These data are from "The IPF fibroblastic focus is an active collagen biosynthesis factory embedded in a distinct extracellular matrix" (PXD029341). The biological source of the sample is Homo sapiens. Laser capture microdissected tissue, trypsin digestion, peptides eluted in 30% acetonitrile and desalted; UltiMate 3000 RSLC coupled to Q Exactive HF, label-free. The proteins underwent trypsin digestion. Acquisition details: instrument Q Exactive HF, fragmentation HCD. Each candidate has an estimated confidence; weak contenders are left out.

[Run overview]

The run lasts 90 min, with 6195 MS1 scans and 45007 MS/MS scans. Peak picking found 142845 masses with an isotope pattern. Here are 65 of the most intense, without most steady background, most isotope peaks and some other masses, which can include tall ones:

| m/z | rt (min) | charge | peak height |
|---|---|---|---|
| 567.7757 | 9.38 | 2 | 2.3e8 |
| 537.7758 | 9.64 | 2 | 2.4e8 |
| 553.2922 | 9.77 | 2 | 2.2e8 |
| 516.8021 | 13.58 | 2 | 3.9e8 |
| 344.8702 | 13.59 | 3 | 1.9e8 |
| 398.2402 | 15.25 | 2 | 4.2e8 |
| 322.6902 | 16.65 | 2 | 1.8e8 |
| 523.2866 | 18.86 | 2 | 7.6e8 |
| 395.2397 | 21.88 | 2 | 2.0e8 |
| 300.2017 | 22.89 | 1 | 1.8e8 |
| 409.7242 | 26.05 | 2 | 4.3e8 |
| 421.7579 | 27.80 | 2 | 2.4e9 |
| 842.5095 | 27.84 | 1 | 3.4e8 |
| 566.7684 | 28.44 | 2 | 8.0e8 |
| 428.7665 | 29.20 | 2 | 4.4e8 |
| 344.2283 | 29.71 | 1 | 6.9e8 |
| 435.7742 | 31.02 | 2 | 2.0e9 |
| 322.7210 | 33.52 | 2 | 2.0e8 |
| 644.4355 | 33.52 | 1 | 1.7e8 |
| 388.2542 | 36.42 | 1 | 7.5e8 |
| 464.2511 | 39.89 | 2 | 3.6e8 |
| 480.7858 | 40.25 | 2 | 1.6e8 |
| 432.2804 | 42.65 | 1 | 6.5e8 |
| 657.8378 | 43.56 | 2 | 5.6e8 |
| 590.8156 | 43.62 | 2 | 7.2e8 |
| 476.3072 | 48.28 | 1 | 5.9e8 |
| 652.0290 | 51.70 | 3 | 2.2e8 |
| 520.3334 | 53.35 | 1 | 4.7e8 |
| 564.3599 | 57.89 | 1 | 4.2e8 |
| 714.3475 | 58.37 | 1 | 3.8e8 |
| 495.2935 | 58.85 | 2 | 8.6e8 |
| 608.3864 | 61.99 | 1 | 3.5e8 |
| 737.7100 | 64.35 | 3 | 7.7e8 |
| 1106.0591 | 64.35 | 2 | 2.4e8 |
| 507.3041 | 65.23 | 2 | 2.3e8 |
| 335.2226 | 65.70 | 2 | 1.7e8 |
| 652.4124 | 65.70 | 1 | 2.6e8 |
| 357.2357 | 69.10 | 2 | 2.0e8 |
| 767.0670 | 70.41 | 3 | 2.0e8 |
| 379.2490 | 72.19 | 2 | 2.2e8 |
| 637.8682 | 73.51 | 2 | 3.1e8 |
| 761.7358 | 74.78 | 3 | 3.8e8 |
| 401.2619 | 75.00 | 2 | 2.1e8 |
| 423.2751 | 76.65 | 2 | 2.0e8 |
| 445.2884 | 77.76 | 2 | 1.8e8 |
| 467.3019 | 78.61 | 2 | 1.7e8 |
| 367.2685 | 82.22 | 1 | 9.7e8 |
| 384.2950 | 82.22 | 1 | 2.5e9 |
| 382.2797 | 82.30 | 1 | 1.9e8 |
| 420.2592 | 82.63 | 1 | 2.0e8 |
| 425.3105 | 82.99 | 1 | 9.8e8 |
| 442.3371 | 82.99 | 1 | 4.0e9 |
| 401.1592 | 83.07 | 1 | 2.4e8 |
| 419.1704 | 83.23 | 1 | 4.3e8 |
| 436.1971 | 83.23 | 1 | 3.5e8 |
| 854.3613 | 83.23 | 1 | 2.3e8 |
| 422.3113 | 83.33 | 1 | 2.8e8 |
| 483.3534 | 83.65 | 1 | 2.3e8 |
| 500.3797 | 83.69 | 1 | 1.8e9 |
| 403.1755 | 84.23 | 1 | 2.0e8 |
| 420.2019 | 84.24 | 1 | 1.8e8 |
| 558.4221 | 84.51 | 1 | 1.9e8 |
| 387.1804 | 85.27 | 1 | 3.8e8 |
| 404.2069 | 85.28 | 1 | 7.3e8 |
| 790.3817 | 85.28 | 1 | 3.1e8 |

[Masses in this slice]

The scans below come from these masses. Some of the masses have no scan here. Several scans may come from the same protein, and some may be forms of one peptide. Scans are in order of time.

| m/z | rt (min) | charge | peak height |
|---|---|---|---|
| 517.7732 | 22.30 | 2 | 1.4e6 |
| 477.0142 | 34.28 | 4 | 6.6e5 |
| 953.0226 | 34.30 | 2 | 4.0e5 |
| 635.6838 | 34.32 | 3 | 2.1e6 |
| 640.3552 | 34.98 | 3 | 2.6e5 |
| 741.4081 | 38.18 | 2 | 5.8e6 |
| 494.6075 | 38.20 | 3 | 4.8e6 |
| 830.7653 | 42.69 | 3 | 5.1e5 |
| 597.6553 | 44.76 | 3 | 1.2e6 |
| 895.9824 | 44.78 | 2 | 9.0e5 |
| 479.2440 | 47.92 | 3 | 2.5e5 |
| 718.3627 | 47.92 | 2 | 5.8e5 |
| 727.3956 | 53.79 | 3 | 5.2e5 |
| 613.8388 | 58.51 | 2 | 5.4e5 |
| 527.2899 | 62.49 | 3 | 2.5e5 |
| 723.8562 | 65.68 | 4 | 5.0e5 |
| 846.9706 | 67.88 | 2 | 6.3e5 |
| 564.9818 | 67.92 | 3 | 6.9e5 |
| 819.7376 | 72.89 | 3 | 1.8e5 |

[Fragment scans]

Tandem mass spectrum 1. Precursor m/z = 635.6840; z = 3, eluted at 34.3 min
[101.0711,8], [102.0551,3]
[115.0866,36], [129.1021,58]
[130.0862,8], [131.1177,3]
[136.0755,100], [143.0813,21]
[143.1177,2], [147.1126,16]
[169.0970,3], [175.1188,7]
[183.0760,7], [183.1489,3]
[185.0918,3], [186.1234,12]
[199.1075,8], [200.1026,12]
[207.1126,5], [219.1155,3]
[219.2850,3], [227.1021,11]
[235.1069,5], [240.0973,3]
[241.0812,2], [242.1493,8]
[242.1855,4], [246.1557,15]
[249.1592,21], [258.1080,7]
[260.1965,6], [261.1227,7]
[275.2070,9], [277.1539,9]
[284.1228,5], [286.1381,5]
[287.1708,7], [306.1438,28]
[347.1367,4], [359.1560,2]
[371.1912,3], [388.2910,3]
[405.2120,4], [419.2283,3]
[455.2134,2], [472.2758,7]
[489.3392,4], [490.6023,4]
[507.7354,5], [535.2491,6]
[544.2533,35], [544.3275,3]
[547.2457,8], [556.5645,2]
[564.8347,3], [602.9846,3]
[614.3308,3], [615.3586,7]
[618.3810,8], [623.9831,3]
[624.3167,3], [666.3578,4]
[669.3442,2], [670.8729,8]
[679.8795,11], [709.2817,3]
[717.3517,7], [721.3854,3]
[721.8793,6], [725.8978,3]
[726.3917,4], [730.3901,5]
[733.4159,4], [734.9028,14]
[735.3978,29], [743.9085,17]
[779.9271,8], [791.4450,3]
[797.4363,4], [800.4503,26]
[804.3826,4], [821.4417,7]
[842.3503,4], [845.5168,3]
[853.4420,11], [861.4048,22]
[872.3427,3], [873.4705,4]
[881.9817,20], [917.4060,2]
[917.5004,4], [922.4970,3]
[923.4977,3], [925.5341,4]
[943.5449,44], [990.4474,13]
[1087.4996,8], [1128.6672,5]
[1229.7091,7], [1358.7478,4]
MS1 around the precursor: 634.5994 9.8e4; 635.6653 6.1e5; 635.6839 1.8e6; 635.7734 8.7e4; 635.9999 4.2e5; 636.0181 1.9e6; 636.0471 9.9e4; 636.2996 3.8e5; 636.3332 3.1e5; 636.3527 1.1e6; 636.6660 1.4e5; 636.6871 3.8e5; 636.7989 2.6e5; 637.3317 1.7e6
Annotation: 147.1126 [y_1]; 275.2070 [y_2]; 388.2910 [y_3]; 489.3392 [y_4]; 618.3810 [y_5]; 943.5449 [y_8]; 472.2758 [y_8 2+]; 1128.6672 [y_10]; 564.8347 [y_10 2+]; 1229.7091 [y_11]; 615.3586 [y_11 2+]; 1358.7478 [y_12]; 679.8795 [y_12 2+]; 743.9085 [y_13 2+]; 800.4503 [y_14 2+]; 881.9817 [y_15 2+]; 917.5004 [y_16 2+]; 143.0813 [b_2]; 306.1438 [b_3]; 419.2283 [b_4]; 129.1021 [y_1-H2O]; 130.0862 [y_1-NH3]; 925.5341 [y_8-H2O]; 670.8729 [y_12-H2O 2+]; 734.9028 [y_13-H2O 2+]; 735.3978 [y_13-NH3 2+]; 791.4450 [y_14-H2O 2+]; 873.4705 [y_15-NH3 2+]; 115.0866 [a_2]; 186.1234 [internal GK]; 207.1126 [internal AY-CO]; 235.1069 [internal AY]; 240.0973 [internal QE-H2O]; 242.1493 [internal LQ]; 242.1855 [internal LK]; 249.1592 [internal YL-CO]; 258.1080 [internal QE]; 277.1539 [internal YL]; 287.1708 [internal TGK]; 359.1560 [internal QET]; 371.1912 [internal LQE]; 405.2120 [internal YLQ]; 455.2134 [internal PLDE]; 669.3442 [internal PLDETL]; 101.0711 [imm(Q)]; 102.0551 [imm(E)]; 136.0755 [imm(Y)]
Peptide: AAYLQETGKPLDETLKK (prob. 0.99)
Source protein: Annexin A1 (ANXA1, P04083)

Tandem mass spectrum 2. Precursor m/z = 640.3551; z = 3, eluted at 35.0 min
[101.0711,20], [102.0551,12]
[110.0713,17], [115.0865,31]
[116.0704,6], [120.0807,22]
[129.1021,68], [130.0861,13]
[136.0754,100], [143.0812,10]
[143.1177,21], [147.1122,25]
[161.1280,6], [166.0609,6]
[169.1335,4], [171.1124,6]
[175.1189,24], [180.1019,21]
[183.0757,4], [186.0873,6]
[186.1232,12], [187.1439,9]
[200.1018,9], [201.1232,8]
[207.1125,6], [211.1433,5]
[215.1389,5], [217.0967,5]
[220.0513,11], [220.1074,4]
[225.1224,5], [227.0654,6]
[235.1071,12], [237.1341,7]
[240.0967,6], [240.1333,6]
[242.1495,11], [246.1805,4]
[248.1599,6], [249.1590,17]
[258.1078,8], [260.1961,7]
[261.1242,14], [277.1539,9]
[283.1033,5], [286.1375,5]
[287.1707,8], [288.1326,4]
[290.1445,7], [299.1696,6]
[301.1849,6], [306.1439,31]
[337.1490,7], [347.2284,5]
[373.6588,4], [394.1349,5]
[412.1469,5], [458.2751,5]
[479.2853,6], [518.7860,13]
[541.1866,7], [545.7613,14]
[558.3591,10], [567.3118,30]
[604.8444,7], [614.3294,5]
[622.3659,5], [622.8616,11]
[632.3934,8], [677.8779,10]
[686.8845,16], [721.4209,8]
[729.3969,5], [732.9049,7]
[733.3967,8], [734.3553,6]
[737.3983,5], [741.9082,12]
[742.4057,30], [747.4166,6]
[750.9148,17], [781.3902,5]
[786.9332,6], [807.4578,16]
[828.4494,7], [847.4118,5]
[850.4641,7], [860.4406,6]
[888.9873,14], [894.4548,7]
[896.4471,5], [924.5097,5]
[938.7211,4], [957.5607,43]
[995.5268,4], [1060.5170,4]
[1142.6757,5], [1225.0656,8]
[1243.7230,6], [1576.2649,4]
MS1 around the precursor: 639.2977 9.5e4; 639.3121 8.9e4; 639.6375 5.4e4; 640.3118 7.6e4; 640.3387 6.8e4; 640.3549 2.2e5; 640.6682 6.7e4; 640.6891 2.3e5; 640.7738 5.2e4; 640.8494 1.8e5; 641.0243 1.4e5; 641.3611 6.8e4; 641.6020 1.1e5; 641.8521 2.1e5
Compared with scan 1, the neutral mass is about 14.01 Da heavier. Shared peaks include that scan's b_2, b_3 and y_1. Shifted by that mass, divided by the ion's charge: scan 1's y_5 to 632.3934, y_8 to 957.5607, y_8 2+ to 479.2853, y_10 to 1142.6757, y_11 to 1243.7230.
Annotation: 147.1122 [y_1]; 632.3934 [y_5]; 747.4166 [y_6]; 957.5607 [y_8]; 479.2853 [y_8 2+]; 1142.6757 [y_10]; 1243.7230 [y_11]; 622.3659 [y_11 2+]; 686.8845 [y_12 2+]; 750.9148 [y_13 2+]; 807.4578 [y_14 2+]; 888.9873 [y_15 2+]; 924.5097 [y_16 2+]; 143.0812 [b_2]; 306.1439 [b_3]; 129.1021 [y_1-H2O]; 130.0861 [y_1-NH3]; 677.8779 [y_12-H2O 2+]; 741.9082 [y_13-H2O 2+]; 742.4057 [y_13-NH3 2+]; 288.1326 [b_3-H2O]; 115.0865 [a_2]; 287.1707 [internal TGK]; 101.0711 [imm(Q)]; 102.0551 [imm(E)]; 136.0754 [imm(Y)]
Peptide: AAYLQETGKPLDETLK(+14.02)K (prob. 0.70); else AAYLQETGKPLDE(+14.02)TLKK (prob. 0.15); else something else (prob. 0.15)
Source protein: Annexin A1 (ANXA1, P04083)

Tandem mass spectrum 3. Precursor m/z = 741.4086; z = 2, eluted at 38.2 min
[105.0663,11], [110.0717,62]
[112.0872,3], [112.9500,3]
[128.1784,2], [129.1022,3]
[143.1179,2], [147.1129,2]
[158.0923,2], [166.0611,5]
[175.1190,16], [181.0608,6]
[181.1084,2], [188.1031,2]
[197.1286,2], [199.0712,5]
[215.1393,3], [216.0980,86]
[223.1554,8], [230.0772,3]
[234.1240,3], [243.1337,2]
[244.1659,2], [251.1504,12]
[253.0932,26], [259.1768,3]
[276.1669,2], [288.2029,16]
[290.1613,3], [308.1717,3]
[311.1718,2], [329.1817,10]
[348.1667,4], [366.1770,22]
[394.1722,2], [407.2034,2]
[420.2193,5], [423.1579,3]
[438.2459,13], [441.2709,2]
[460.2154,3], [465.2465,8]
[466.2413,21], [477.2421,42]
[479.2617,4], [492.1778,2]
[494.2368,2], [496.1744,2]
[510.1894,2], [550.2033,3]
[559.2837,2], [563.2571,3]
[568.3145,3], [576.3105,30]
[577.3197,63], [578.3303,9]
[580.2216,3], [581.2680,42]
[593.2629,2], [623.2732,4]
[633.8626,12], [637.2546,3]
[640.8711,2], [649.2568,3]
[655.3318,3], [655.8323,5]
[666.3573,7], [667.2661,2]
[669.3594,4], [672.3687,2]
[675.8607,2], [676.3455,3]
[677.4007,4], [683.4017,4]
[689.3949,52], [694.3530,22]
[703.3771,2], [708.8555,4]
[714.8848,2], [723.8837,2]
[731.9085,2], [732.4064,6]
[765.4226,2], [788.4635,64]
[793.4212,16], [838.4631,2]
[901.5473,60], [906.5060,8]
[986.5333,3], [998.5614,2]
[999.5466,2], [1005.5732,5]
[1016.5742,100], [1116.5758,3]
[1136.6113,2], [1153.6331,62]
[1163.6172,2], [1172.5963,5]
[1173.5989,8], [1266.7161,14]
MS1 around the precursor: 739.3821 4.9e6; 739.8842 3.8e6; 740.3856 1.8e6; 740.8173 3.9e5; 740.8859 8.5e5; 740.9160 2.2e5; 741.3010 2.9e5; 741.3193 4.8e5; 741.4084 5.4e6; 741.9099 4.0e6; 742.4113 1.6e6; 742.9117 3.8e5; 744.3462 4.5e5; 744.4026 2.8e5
Annotation: 175.1190 [y_1]; 276.1669 [y_2]; 420.2193 [y_4]; 477.2421 [y_5]; 576.3105 [y_6]; 689.3949 [y_7]; 788.4635 [y_8]; 901.5473 [y_9]; 1016.5742 [y_10]; 1153.6331 [y_11]; 577.3197 [y_11 2+]; 1266.7161 [y_12]; 633.8626 [y_12 2+]; 216.0980 [b_2]; 329.1817 [b_3]; 466.2413 [b_4]; 581.2680 [b_5]; 694.3530 [b_6]; 793.4212 [b_7]; 906.5060 [b_8]; 1005.5732 [b_9]; 158.0923 [y_1-NH3]; 460.2154 [y_5-NH3]; 559.2837 [y_6-NH3]; 672.3687 [y_7-NH3]; 998.5614 [y_10-H2O]; 999.5466 [y_10-NH3]; 1136.6113 [y_11-NH3]; 568.3145 [y_11-H2O 2+]; 199.0712 [b_2-NH3]; 311.1718 [b_3-H2O]; 563.2571 [b_5-H2O]; 676.3455 [b_6-H2O]; 188.1031 [a_2]; 438.2459 [a_4]; 666.3573 [a_6]; 765.4226 [a_7]; 732.4064 [p-H2O 2+]; 223.1554 [internal IH-CO]; 251.1504 [internal IH]; 253.0932 [internal HD]; 366.1770 [internal IHD]; 441.2709 [internal DIVL]; 465.2465 [internal HDIV]; 479.2617 [internal IHDI]; 494.2368 [internal QIHD]; 110.0717 [imm(H)]; 112.0872 [imm(R-NH3)]
Peptide: SQIHDIVLVGGSTR (prob. 0.99)
Source protein: Heat shock cognate 71 kDa protein (HSPA8, P11142)

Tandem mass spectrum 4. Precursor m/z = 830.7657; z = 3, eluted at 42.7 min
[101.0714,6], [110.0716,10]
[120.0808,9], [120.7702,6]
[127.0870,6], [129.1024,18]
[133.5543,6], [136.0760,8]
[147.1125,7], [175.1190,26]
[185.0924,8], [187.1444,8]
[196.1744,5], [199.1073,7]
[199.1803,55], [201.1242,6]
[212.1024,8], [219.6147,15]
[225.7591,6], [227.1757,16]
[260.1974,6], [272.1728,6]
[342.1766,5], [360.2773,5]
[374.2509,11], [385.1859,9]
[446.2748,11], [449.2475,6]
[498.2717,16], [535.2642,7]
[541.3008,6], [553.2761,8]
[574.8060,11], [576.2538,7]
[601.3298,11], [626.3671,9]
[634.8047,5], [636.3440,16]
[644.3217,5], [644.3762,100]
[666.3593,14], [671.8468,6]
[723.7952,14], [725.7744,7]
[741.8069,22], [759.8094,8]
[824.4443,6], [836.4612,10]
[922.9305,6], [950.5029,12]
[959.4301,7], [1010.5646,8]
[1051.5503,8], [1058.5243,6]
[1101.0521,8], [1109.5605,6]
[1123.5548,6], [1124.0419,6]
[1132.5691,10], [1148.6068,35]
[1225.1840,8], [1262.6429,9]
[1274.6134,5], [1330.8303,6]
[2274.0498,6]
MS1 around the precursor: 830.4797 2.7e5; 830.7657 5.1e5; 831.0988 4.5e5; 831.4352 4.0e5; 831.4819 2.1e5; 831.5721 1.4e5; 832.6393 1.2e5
Annotation: 175.1190 [y_1]; 374.2509 [y_3]; 636.3440 [y_5]; 836.4612 [y_7]; 950.5029 [y_8]; 1051.5503 [y_9]; 1148.6068 [y_10]; 574.8060 [y_10 2+]; 1262.6429 [y_11]; 1132.5691 [y_21 2+]; 227.1757 [b_2]; 541.3008 [b_6]; 1010.5646 [b_10]; 671.8468 [b_13 2+]; 1123.5548 [y_21-H2O 2+]; 1124.0419 [y_21-NH3 2+]; 199.1803 [a_2]; 342.1766 [internal NQV]; 101.0714 [imm(Q)]; 120.0808 [imm(F)]
Peptide: LIGDAAKNQVAM(+15.99)NPTNTVFDAKR (prob. 0.99)
Source protein: Heat shock cognate 71 kDa protein (HSPA8, P11142)

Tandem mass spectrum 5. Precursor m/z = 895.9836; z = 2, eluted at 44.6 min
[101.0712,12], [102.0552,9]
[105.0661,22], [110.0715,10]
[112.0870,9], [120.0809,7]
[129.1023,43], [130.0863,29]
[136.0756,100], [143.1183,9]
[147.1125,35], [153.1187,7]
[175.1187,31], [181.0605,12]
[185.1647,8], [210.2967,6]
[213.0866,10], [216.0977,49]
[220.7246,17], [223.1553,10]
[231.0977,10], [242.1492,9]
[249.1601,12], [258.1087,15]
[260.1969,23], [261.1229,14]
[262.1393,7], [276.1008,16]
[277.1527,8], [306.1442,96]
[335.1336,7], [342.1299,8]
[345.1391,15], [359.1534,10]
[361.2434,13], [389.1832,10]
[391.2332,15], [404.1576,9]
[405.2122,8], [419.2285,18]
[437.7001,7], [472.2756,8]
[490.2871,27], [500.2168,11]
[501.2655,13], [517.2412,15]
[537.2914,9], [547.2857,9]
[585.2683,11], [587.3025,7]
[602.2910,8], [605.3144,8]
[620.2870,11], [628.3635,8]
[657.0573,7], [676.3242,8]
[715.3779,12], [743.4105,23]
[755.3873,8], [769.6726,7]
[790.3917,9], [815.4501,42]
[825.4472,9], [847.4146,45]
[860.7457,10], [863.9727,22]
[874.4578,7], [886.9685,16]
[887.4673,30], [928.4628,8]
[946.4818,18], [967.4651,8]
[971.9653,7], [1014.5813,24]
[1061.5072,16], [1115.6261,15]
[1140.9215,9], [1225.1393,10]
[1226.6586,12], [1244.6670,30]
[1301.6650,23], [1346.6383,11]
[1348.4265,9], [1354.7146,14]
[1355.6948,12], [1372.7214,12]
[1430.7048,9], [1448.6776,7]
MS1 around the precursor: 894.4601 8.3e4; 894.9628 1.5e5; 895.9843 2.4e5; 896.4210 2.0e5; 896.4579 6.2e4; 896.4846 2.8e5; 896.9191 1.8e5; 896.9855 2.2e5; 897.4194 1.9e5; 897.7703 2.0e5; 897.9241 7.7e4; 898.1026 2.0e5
Against scan 1, the neutral mass is about 114.08 Da lighter. Recurring here: scan 1's b_3, b_4 and y_1. Moved by the same mass, divided by the ion's charge: that scan's y_10 to 1014.5813 (y_9 here), y_11 to 1115.6261 (y_10 here), y_12 to 1244.6670 (y_11 here), y_14 2+ to 743.4105 (y_13 2+ here).
Annotation: 147.1125 [y_1]; 260.1969 [y_2]; 361.2434 [y_3]; 490.2871 [y_4]; 605.3144 [y_5]; 815.4501 [y_7]; 1014.5813 [y_9]; 1115.6261 [y_10]; 1244.6670 [y_11]; 1372.7214 [y_12]; 743.4105 [y_13 2+]; 306.1442 [b_3]; 419.2285 [b_4]; 547.2857 [b_5]; 676.3242 [b_6]; 537.2914 [b_10 2+]; 1301.6650 [b_12]; 1430.7048 [b_13]; 129.1023 [y_1-H2O]; 130.0863 [y_1-NH3]; 472.2756 [y_4-H2O]; 587.3025 [y_5-H2O]; 1226.6586 [y_11-H2O]; 1354.7146 [y_12-H2O]; 1355.6948 [y_12-NH3]; 391.2332 [a_4]; 886.9685 [p-H2O 2+]; 887.4673 [p-NH3 2+]; 213.0866 [internal ET-H2O]; 231.0977 [internal ET]; 242.1492 [internal LQ]; 249.1601 [internal YL-CO]; 258.1087 [internal QE]; 277.1527 [internal YL]; 359.1534 [internal QET]; 405.2122 [internal YLQ]; 101.0712 [imm(Q)]; 102.0552 [imm(E)]; 136.0756 [imm(Y)]
Peptide: AAYLQETGK(+14.02)PLDETLK (prob. 0.90)
Source protein: Annexin A1 (ANXA1, P04083)

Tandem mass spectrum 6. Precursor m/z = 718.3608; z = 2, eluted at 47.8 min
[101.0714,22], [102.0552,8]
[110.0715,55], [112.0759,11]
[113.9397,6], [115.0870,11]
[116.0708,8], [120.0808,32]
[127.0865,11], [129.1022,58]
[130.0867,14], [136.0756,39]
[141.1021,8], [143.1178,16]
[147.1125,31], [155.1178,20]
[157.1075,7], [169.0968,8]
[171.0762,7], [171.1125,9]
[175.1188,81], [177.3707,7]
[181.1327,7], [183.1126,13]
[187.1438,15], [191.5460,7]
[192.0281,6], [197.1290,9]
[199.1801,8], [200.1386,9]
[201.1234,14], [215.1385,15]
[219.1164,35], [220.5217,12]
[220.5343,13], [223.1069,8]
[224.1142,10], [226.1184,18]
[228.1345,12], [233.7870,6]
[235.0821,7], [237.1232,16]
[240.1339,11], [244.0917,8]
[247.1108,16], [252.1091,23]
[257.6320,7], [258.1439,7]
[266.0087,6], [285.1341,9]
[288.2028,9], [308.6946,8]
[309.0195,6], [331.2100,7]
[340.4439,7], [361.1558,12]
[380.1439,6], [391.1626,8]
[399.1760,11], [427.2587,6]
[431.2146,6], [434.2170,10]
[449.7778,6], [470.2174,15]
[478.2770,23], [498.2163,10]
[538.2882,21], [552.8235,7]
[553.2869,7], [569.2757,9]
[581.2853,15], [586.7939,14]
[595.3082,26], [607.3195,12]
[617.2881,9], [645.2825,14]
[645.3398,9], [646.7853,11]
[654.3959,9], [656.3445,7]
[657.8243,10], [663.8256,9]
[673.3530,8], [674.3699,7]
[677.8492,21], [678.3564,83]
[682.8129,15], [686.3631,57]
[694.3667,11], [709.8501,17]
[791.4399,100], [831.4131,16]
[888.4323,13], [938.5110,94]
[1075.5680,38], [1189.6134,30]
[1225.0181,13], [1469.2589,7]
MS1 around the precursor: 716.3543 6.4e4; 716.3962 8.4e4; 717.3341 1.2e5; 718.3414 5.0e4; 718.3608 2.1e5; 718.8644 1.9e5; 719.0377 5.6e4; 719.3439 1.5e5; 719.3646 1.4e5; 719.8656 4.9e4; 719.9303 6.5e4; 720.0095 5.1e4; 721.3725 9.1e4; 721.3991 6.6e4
Annotation: 175.1188 [y_1]; 331.2100 [y_2]; 478.2770 [y_3]; 607.3195 [y_4]; 678.3564 [y_5]; 791.4399 [y_6]; 938.5110 [y_7]; 1075.5680 [y_8]; 538.2882 [y_8 2+]; 1189.6134 [y_9]; 595.3082 [y_9 2+]; 247.1108 [b_2]; 361.1558 [b_3]; 498.2163 [b_4]; 645.2825 [b_5]; 157.1075 [y_1-H2O]; 586.7939 [y_9-NH3 2+]; 183.1126 [b_2-CH4SO]; 434.2170 [b_4-CH4SO]; 581.2853 [b_5-CH4SO]; 694.3667 [b_6-CH4SO]; 219.1164 [a_2]; 470.2174 [a_4]; 617.2881 [a_5]; 686.3631 [p-CH4SO 2+]; 709.8501 [p-NH3 2+]; 224.1142 [internal NH-CO]; 252.1091 [internal NH]; 285.1341 [internal HF]; 399.1760 [internal NHF]; 102.0552 [imm(E)]; 110.0715 [imm(H)]; 120.0808 [imm(F)]
Peptide: M(+15.99)VNHFIAEFK(+27.99)R (prob. 0.90)
Source protein: Heat shock cognate 71 kDa protein (HSPA8, P11142)

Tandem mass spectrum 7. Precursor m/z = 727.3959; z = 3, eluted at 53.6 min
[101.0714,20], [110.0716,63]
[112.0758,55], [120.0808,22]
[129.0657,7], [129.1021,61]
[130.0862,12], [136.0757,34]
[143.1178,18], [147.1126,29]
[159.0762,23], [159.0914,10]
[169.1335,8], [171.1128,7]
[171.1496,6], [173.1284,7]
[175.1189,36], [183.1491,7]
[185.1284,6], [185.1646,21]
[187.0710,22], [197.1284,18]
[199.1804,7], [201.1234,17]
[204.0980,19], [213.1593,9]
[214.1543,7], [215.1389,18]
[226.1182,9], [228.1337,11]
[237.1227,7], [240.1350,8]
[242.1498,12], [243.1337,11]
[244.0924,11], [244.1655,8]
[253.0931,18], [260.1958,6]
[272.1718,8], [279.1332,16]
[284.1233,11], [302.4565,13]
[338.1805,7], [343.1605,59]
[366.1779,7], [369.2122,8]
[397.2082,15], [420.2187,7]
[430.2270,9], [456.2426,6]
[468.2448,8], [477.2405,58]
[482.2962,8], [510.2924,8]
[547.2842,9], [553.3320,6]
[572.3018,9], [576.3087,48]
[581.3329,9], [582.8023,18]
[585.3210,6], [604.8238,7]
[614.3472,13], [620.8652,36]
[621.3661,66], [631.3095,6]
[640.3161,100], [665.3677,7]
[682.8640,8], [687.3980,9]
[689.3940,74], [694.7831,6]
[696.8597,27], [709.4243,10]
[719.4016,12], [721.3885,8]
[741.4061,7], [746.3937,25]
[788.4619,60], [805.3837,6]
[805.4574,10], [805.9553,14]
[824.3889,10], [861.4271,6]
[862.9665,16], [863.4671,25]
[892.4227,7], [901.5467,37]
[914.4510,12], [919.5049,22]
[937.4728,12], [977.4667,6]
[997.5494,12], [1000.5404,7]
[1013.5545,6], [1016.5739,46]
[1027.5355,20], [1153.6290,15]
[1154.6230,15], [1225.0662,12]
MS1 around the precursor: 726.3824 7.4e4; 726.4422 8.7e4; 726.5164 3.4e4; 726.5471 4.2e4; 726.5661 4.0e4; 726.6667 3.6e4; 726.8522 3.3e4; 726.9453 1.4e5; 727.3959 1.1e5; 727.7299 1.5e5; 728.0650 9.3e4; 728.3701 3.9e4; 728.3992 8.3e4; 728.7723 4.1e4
Against scan 3, the neutral mass is about 698.36 Da heavier. Recurring here: scan 3's y_4, y_5, y_6, y_7, y_8, y_9, y_10 and y_11. Shifted by that mass: that scan's b_2 to 914.4510 (b_8 here), b_3 to 1027.5355 (b_9 here).
Annotation: 175.1189 [y_1]; 420.2187 [y_4]; 477.2405 [y_5]; 576.3087 [y_6]; 689.3940 [y_7]; 788.4619 [y_8]; 901.5467 [y_9]; 1016.5739 [y_10]; 1153.6290 [y_11]; 741.4061 [y_14 2+]; 805.4574 [y_15 2+]; 862.9665 [y_16 2+]; 919.5049 [y_17 2+]; 997.5494 [y_18 2+]; 665.3677 [y_18 3+]; 187.0710 [b_2]; 343.1605 [b_3]; 456.2426 [b_4]; 914.4510 [b_8]; 1027.5355 [b_9]; 582.8023 [b_10 2+]; 640.3161 [b_11 2+]; 696.8597 [b_12 2+]; 746.3937 [b_13 2+]; 631.3095 [b_11-H2O 2+]; 159.0762 [a_2]; 721.3885 [p-H2O 3+]; 185.1646 [internal IV-CO]; 213.1593 [internal IV]; 214.1543 [internal QI-CO]; 228.1337 [internal AK(+27.99)]; 242.1498 [internal QI]; 253.0931 [internal HD]; 366.1779 [internal IHD]; 101.0714 [imm(Q)]; 110.0716 [imm(H)]; 805.9553 [y_15 2+ iso1]; 863.4671 [y_16 2+ iso1]; 1154.6230 [y_11 iso1]
Peptide: DAK(+27.99)LDKSQIHDIVLVGGSTR (prob. 0.90)
Source protein: Heat shock cognate 71 kDa protein (HSPA8, P11142)

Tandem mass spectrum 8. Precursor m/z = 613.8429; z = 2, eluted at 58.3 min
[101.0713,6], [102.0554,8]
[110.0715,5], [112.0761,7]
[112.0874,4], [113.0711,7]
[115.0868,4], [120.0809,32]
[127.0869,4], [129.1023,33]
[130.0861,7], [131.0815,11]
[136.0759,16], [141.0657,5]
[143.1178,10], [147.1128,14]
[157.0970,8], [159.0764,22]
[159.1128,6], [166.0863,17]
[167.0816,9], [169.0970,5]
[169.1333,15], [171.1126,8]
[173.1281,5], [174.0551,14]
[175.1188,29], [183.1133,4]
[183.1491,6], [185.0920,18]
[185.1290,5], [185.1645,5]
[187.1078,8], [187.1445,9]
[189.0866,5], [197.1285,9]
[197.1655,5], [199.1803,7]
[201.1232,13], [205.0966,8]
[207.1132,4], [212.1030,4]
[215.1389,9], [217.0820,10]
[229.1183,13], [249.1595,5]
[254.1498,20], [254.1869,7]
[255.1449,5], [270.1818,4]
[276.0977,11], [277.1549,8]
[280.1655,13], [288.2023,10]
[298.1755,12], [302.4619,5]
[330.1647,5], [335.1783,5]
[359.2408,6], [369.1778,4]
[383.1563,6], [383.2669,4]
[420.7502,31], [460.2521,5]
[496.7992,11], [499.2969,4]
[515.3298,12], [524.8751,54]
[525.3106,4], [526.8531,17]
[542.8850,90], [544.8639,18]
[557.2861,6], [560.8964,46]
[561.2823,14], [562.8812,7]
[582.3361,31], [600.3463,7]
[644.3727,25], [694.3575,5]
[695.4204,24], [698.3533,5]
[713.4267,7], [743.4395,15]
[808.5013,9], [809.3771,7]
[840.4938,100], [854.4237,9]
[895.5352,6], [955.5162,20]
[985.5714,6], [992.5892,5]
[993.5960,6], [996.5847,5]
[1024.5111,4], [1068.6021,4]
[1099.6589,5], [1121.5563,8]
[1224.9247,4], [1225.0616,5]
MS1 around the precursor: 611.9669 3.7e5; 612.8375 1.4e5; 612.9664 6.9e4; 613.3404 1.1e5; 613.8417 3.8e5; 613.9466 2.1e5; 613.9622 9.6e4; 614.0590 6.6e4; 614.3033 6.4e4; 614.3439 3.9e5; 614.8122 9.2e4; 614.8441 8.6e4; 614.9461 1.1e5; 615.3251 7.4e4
Annotation: 175.1188 [y_1]; 288.2023 [y_2]; 359.2408 [y_3]; 515.3298 [y_4]; 644.3727 [y_5]; 743.4395 [y_6]; 840.4938 [y_7]; 420.7502 [y_7 2+]; 955.5162 [y_8]; 1068.6021 [y_9]; 159.0764 [b_2]; 141.0657 [b_2-H2O]; 254.1498 [b_3-H2O]; 369.1778 [b_4-H2O]; 131.0815 [a_2]; 330.1647 [internal TLD]; 102.0554 [imm(E)]; 112.0874 [imm(R-NH3)]
Peptide: GTLDPVEK(+27.99)ALR (prob. 0.90)
Source protein: Heat shock cognate 71 kDa protein (HSPA8, P11142)

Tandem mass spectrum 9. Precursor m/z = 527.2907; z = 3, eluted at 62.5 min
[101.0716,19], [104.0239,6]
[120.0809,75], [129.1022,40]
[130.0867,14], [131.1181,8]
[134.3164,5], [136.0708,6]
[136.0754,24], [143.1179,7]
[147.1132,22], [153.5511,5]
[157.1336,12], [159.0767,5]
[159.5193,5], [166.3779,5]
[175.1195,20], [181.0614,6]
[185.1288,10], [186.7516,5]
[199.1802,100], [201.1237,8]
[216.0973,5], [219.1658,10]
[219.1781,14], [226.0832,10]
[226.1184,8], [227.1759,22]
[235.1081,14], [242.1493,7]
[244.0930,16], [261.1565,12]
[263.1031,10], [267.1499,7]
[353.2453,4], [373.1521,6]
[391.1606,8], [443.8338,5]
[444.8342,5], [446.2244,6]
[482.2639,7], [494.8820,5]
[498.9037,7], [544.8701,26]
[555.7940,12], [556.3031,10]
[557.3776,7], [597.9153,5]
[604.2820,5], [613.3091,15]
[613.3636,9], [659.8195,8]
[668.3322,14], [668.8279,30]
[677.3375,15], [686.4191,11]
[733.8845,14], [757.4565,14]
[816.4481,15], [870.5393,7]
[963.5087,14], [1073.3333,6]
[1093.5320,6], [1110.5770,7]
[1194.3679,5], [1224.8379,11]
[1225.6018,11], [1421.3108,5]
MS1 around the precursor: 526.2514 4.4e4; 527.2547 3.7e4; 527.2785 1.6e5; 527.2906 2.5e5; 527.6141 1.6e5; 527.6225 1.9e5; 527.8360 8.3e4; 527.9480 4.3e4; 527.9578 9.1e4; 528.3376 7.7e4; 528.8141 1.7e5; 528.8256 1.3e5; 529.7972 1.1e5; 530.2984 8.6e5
Annotation: 147.1132 [y_1]; 261.1565 [y_2]; 816.4481 [y_7]; 963.5087 [y_8]; 482.2639 [y_8 2+]; 1110.5770 [y_9]; 555.7940 [y_9 2+]; 1225.6018 [y_10]; 613.3091 [y_10 2+]; 677.3375 [y_11 2+]; 733.8845 [y_12 2+]; 227.1759 [b_2]; 129.1022 [y_1-H2O]; 130.0867 [y_1-NH3]; 668.3322 [y_11-H2O 2+]; 668.8279 [y_11-NH3 2+]; 199.1802 [a_2]; 216.0973 [internal QD-CO]; 242.1493 [internal LQ]; 244.0930 [internal QD]; 391.1606 [internal QDF]; 101.0716 [imm(Q)]; 120.0809 [imm(F)]
Peptide: LLQDFFNGK(+14.02)ELNK (prob. 0.70); else LLQDFFNGKE(+14.02)LNK (prob. 0.15); else something else (prob. 0.15)
Source protein: Heat shock cognate 71 kDa protein (HSPA8, P11142) (or a close relative), if the peptide is right

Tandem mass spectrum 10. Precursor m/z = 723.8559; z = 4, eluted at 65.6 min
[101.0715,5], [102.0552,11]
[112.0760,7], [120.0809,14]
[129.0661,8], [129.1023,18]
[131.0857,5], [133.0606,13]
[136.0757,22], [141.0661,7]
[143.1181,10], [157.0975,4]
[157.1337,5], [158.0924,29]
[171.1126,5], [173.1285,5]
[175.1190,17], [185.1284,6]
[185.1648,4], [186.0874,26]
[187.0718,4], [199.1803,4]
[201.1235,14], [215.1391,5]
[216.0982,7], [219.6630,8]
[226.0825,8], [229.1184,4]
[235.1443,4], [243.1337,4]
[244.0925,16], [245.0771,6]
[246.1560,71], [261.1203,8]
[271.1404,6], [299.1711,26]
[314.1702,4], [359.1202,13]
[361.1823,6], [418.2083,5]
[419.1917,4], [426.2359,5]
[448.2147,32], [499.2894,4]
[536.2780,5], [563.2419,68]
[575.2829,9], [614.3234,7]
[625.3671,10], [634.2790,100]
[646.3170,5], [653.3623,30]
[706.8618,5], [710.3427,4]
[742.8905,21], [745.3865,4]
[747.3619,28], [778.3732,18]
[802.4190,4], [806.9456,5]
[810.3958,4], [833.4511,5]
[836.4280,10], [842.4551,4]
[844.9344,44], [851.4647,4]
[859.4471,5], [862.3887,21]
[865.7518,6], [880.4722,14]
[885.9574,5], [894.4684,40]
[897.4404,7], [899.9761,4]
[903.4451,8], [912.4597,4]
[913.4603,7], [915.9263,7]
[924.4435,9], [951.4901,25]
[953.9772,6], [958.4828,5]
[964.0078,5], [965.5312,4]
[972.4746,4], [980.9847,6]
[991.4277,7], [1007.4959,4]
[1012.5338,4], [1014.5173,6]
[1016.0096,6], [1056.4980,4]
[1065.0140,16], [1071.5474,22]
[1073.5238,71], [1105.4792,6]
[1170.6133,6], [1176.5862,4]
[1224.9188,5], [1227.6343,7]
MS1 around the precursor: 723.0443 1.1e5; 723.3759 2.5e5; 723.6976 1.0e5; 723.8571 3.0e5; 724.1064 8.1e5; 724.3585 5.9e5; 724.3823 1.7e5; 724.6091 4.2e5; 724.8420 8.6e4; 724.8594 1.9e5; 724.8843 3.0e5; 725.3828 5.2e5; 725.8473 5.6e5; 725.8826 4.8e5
Annotation: 175.1190 [y_1]; 246.1560 [y_2]; 361.1823 [y_3]; 448.2147 [y_4]; 563.2419 [y_5]; 634.2790 [y_6]; 747.3619 [y_7]; 862.3887 [y_8]; 991.4277 [y_9]; 1105.4792 [y_10]; 186.0874 [b_2]; 299.1711 [b_3]; 499.2894 [b_5]; 742.8905 [b_14 2+]; 844.9344 [b_16 2+]; 894.4684 [b_17 2+]; 951.4901 [b_18 2+]; 1016.0096 [b_19 2+]; 1073.5238 [b_20 2+]; 216.0982 [y_4-NH3 2+]; 836.4280 [b_16-NH3 2+]; 885.9574 [b_17-NH3 2+]; 1007.4959 [b_19-NH3 2+]; 1065.0140 [b_20-NH3 2+]; 158.0924 [a_2]; 129.1023 [internal GV-CO]; 157.0975 [internal GV]; 157.1337 [internal AL-CO]; 173.1285 [internal LS-CO]; 185.1284 [internal AL]; 187.0718 [internal AD]; 201.1235 [internal LS]; 226.0825 [internal NE-H2O]; 229.1184 [internal DL]; 244.0925 [internal NE]; 245.0771 [internal ED]; 271.1404 [internal GVN]; 359.1202 [internal NED]; 418.2083 [internal FGVN]; 419.1917 [internal DFGV]; 102.0552 [imm(E)]; 120.0809 [imm(F)]
Peptide: NALLSLAK(+14.02)GDRSEDFGVNEDLADSDAR (prob. 0.50); else NALLSLAKGDRSE(+14.02)DFGVNEDLADSDAR (prob. 0.10); else NALLSLAKGDRSED(+14.02)FGVNEDLADSDAR (prob. 0.10); else NALLSLAKGD(+14.02)RSEDFGVNEDLADSDAR (prob. 0.10); else something else (prob. 0.20)
Source protein: Annexin A1 (ANXA1, P04083), if the peptide is right

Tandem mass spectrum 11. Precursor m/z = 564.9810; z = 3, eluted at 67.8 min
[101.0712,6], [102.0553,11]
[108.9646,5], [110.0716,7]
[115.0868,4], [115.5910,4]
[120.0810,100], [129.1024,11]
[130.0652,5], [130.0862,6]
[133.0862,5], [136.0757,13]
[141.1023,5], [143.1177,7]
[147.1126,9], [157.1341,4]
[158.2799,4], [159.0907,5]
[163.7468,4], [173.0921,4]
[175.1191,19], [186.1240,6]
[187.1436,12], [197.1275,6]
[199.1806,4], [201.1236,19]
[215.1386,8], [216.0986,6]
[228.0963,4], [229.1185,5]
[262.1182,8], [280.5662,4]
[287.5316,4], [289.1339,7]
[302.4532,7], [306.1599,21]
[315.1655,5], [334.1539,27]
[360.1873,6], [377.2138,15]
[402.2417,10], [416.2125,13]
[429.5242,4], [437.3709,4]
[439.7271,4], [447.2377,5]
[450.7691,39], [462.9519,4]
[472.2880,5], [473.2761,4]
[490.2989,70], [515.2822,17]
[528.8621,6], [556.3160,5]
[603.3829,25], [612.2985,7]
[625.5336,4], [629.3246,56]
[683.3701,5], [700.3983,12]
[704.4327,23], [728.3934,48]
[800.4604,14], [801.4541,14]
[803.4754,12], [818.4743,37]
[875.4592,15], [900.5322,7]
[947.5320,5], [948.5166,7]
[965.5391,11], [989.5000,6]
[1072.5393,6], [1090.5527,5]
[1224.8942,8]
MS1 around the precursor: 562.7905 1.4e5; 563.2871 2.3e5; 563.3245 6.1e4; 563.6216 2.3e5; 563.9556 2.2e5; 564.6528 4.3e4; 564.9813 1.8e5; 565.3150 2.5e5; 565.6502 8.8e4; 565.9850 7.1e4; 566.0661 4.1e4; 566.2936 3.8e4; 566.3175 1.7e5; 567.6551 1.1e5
Annotation: -
Peptide: no confident match

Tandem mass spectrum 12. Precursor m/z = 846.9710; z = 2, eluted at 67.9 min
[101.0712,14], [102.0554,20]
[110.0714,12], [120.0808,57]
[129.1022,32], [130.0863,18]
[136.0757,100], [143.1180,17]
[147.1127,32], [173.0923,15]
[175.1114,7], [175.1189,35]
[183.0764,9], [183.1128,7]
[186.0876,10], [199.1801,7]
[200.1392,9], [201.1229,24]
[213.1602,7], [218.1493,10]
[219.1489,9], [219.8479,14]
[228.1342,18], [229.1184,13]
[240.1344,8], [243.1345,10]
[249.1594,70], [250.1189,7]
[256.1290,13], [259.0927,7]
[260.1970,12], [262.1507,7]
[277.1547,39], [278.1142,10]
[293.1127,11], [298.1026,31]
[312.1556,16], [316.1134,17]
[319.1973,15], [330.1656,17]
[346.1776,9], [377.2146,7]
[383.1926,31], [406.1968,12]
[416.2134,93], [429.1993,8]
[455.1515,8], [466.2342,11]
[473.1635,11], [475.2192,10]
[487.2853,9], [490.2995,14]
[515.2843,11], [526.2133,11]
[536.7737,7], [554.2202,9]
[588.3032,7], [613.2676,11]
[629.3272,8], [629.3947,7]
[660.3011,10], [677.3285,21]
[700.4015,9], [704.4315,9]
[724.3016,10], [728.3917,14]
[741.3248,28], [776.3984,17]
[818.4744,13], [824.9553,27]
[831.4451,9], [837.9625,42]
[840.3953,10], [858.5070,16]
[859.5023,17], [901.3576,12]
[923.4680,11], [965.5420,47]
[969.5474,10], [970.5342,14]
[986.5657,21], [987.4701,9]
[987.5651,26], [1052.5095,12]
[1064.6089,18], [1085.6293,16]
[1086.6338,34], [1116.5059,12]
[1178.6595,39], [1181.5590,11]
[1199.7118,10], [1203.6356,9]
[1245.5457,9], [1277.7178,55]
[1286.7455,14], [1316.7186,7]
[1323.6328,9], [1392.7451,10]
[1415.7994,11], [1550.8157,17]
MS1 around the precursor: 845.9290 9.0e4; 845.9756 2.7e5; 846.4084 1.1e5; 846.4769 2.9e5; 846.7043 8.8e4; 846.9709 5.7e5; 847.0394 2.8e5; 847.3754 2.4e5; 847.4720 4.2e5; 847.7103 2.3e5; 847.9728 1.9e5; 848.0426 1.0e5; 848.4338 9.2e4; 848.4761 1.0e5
Annotation: 175.1189 [y_1]; 377.2146 [y_3]; 490.2995 [y_4]; 704.4315 [y_6]; 818.4744 [y_7]; 965.5420 [y_8]; 1064.6089 [y_9]; 1178.6595 [y_10]; 1277.7178 [y_11]; 1392.7451 [y_12]; 1550.8157 [y_14]; 200.1392 [b_2]; 416.2134 [b_4]; 515.2843 [b_5]; 629.3272 [b_6]; 728.3917 [b_7]; 1203.6356 [b_11]; 1316.7186 [b_12]; 183.1128 [b_2-NH3]; 536.7737 [b_10-H2O 2+]; 487.2853 [a_5]; 700.4015 [a_7]; 837.9625 [p-H2O 2+]; 120.0808 [imm(F)]
Peptide: K(+14.02)GTDVNVFNTILTTR (prob. 0.90)
Source protein: Annexin A1 (ANXA1, P04083)

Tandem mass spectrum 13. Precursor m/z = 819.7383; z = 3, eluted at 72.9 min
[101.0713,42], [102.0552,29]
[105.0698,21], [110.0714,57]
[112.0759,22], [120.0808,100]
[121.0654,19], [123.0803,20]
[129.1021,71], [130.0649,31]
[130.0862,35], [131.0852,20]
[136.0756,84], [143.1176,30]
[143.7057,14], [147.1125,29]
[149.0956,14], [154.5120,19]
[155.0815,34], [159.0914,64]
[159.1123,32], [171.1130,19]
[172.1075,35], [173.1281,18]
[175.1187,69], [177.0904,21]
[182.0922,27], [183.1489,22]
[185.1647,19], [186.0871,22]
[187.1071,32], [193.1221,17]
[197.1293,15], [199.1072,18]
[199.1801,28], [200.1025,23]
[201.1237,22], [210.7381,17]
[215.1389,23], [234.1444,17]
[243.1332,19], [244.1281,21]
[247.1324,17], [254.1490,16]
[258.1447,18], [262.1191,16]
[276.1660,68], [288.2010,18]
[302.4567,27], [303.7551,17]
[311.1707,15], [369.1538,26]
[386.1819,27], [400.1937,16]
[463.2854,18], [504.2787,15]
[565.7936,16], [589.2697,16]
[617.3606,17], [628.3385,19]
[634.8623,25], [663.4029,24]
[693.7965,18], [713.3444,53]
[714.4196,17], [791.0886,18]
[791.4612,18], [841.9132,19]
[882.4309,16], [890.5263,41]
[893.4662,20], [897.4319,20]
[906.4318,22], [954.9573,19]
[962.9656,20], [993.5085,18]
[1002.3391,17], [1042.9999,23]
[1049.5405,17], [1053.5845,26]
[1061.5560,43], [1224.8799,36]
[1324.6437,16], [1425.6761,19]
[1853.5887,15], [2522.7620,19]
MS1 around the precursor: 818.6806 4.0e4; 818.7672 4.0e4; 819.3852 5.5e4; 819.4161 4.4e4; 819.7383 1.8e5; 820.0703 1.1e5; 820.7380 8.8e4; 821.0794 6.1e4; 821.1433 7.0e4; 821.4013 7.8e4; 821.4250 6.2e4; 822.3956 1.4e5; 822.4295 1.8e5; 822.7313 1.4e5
Annotation: 147.1125 [y_1]; 234.1444 [y_2]; 463.2854 [y_4]; 663.4029 [y_6]; 791.4612 [y_7]; 890.5263 [y_8]; 1053.5845 [y_9]; 841.9132 [y_14 2+]; 906.4318 [y_15 2+]; 200.1025 [b_2]; 386.1819 [b_3]; 129.1021 [y_1-H2O]; 130.0862 [y_1-NH3]; 897.4319 [y_15-H2O 2+]; 182.0922 [b_2-H2O]; 369.1538 [b_3-NH3]; 101.0713 [a_1]; 172.1075 [a_2]; 102.0552 [imm(E)]; 120.0808 [imm(F)]; 136.0756 [imm(Y)]; 159.0914 [imm(W)]
Peptide: QAWFIENEEQEYVQTVK(+14.02)SSK (prob. 0.85); else something else (prob. 0.15)
Source protein: Annexin A1 (ANXA1, P04083)

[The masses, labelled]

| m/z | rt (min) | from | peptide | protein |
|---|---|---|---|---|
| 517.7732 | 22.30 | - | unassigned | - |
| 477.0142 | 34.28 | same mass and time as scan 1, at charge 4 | AAYLQETGKPLDETLKK | ANXA1 |
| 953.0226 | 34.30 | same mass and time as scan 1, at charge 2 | AAYLQETGKPLDETLKK | ANXA1 |
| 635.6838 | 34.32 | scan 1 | AAYLQETGKPLDETLKK | ANXA1 |
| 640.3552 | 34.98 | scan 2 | AAYLQETGKPLDETLK(+14.02)K (site uncertain) | ANXA1 |
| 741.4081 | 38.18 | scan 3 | SQIHDIVLVGGSTR | HSPA8 |
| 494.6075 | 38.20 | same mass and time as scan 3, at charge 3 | SQIHDIVLVGGSTR | HSPA8 |
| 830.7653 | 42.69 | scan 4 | LIGDAAKNQVAM(+15.99)NPTNTVFDAKR | HSPA8 |
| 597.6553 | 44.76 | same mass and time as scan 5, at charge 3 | AAYLQETGK(+14.02)PLDETLK | ANXA1 |
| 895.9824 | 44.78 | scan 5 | AAYLQETGK(+14.02)PLDETLK | ANXA1 |
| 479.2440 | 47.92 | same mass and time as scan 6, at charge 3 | M(+15.99)VNHFIAEFK(+27.99)R | HSPA8 |
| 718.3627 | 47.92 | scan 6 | M(+15.99)VNHFIAEFK(+27.99)R | HSPA8 |
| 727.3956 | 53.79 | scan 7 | DAK(+27.99)LDKSQIHDIVLVGGSTR | HSPA8 |
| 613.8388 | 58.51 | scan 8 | GTLDPVEK(+27.99)ALR | HSPA8 |
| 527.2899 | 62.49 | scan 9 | LLQDFFNGK(+14.02)ELNK (uncertain) | HSPA8 (or a close relative), if the peptide is right |
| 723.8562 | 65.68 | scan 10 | NALLSLAK(+14.02)GDRSEDFGVNEDLADSDAR (uncertain) | ANXA1, if the peptide is right |
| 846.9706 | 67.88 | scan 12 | K(+14.02)GTDVNVFNTILTTR | ANXA1 |
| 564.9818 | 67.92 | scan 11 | unassigned | - |
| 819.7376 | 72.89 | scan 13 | QAWFIENEEQEYVQTVK(+14.02)SSK | ANXA1 |

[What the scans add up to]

- Scans 1, 2, 5, 12 and 13: 4 peptides of Annexin A1 (ANXA1, P04083). These scans cover residues 10-29, 82-98 and 214-228 of its 346 residues. Scan 10 may belong here too.
- Scans 3, 4, 6, 7 and 8: 5 peptides of Heat shock cognate 71 kDa protein (HSPA8, P11142). These scans cover residues 50-72, 237-247 and 312-342 of its 646 residues. Scan 9 may belong here too.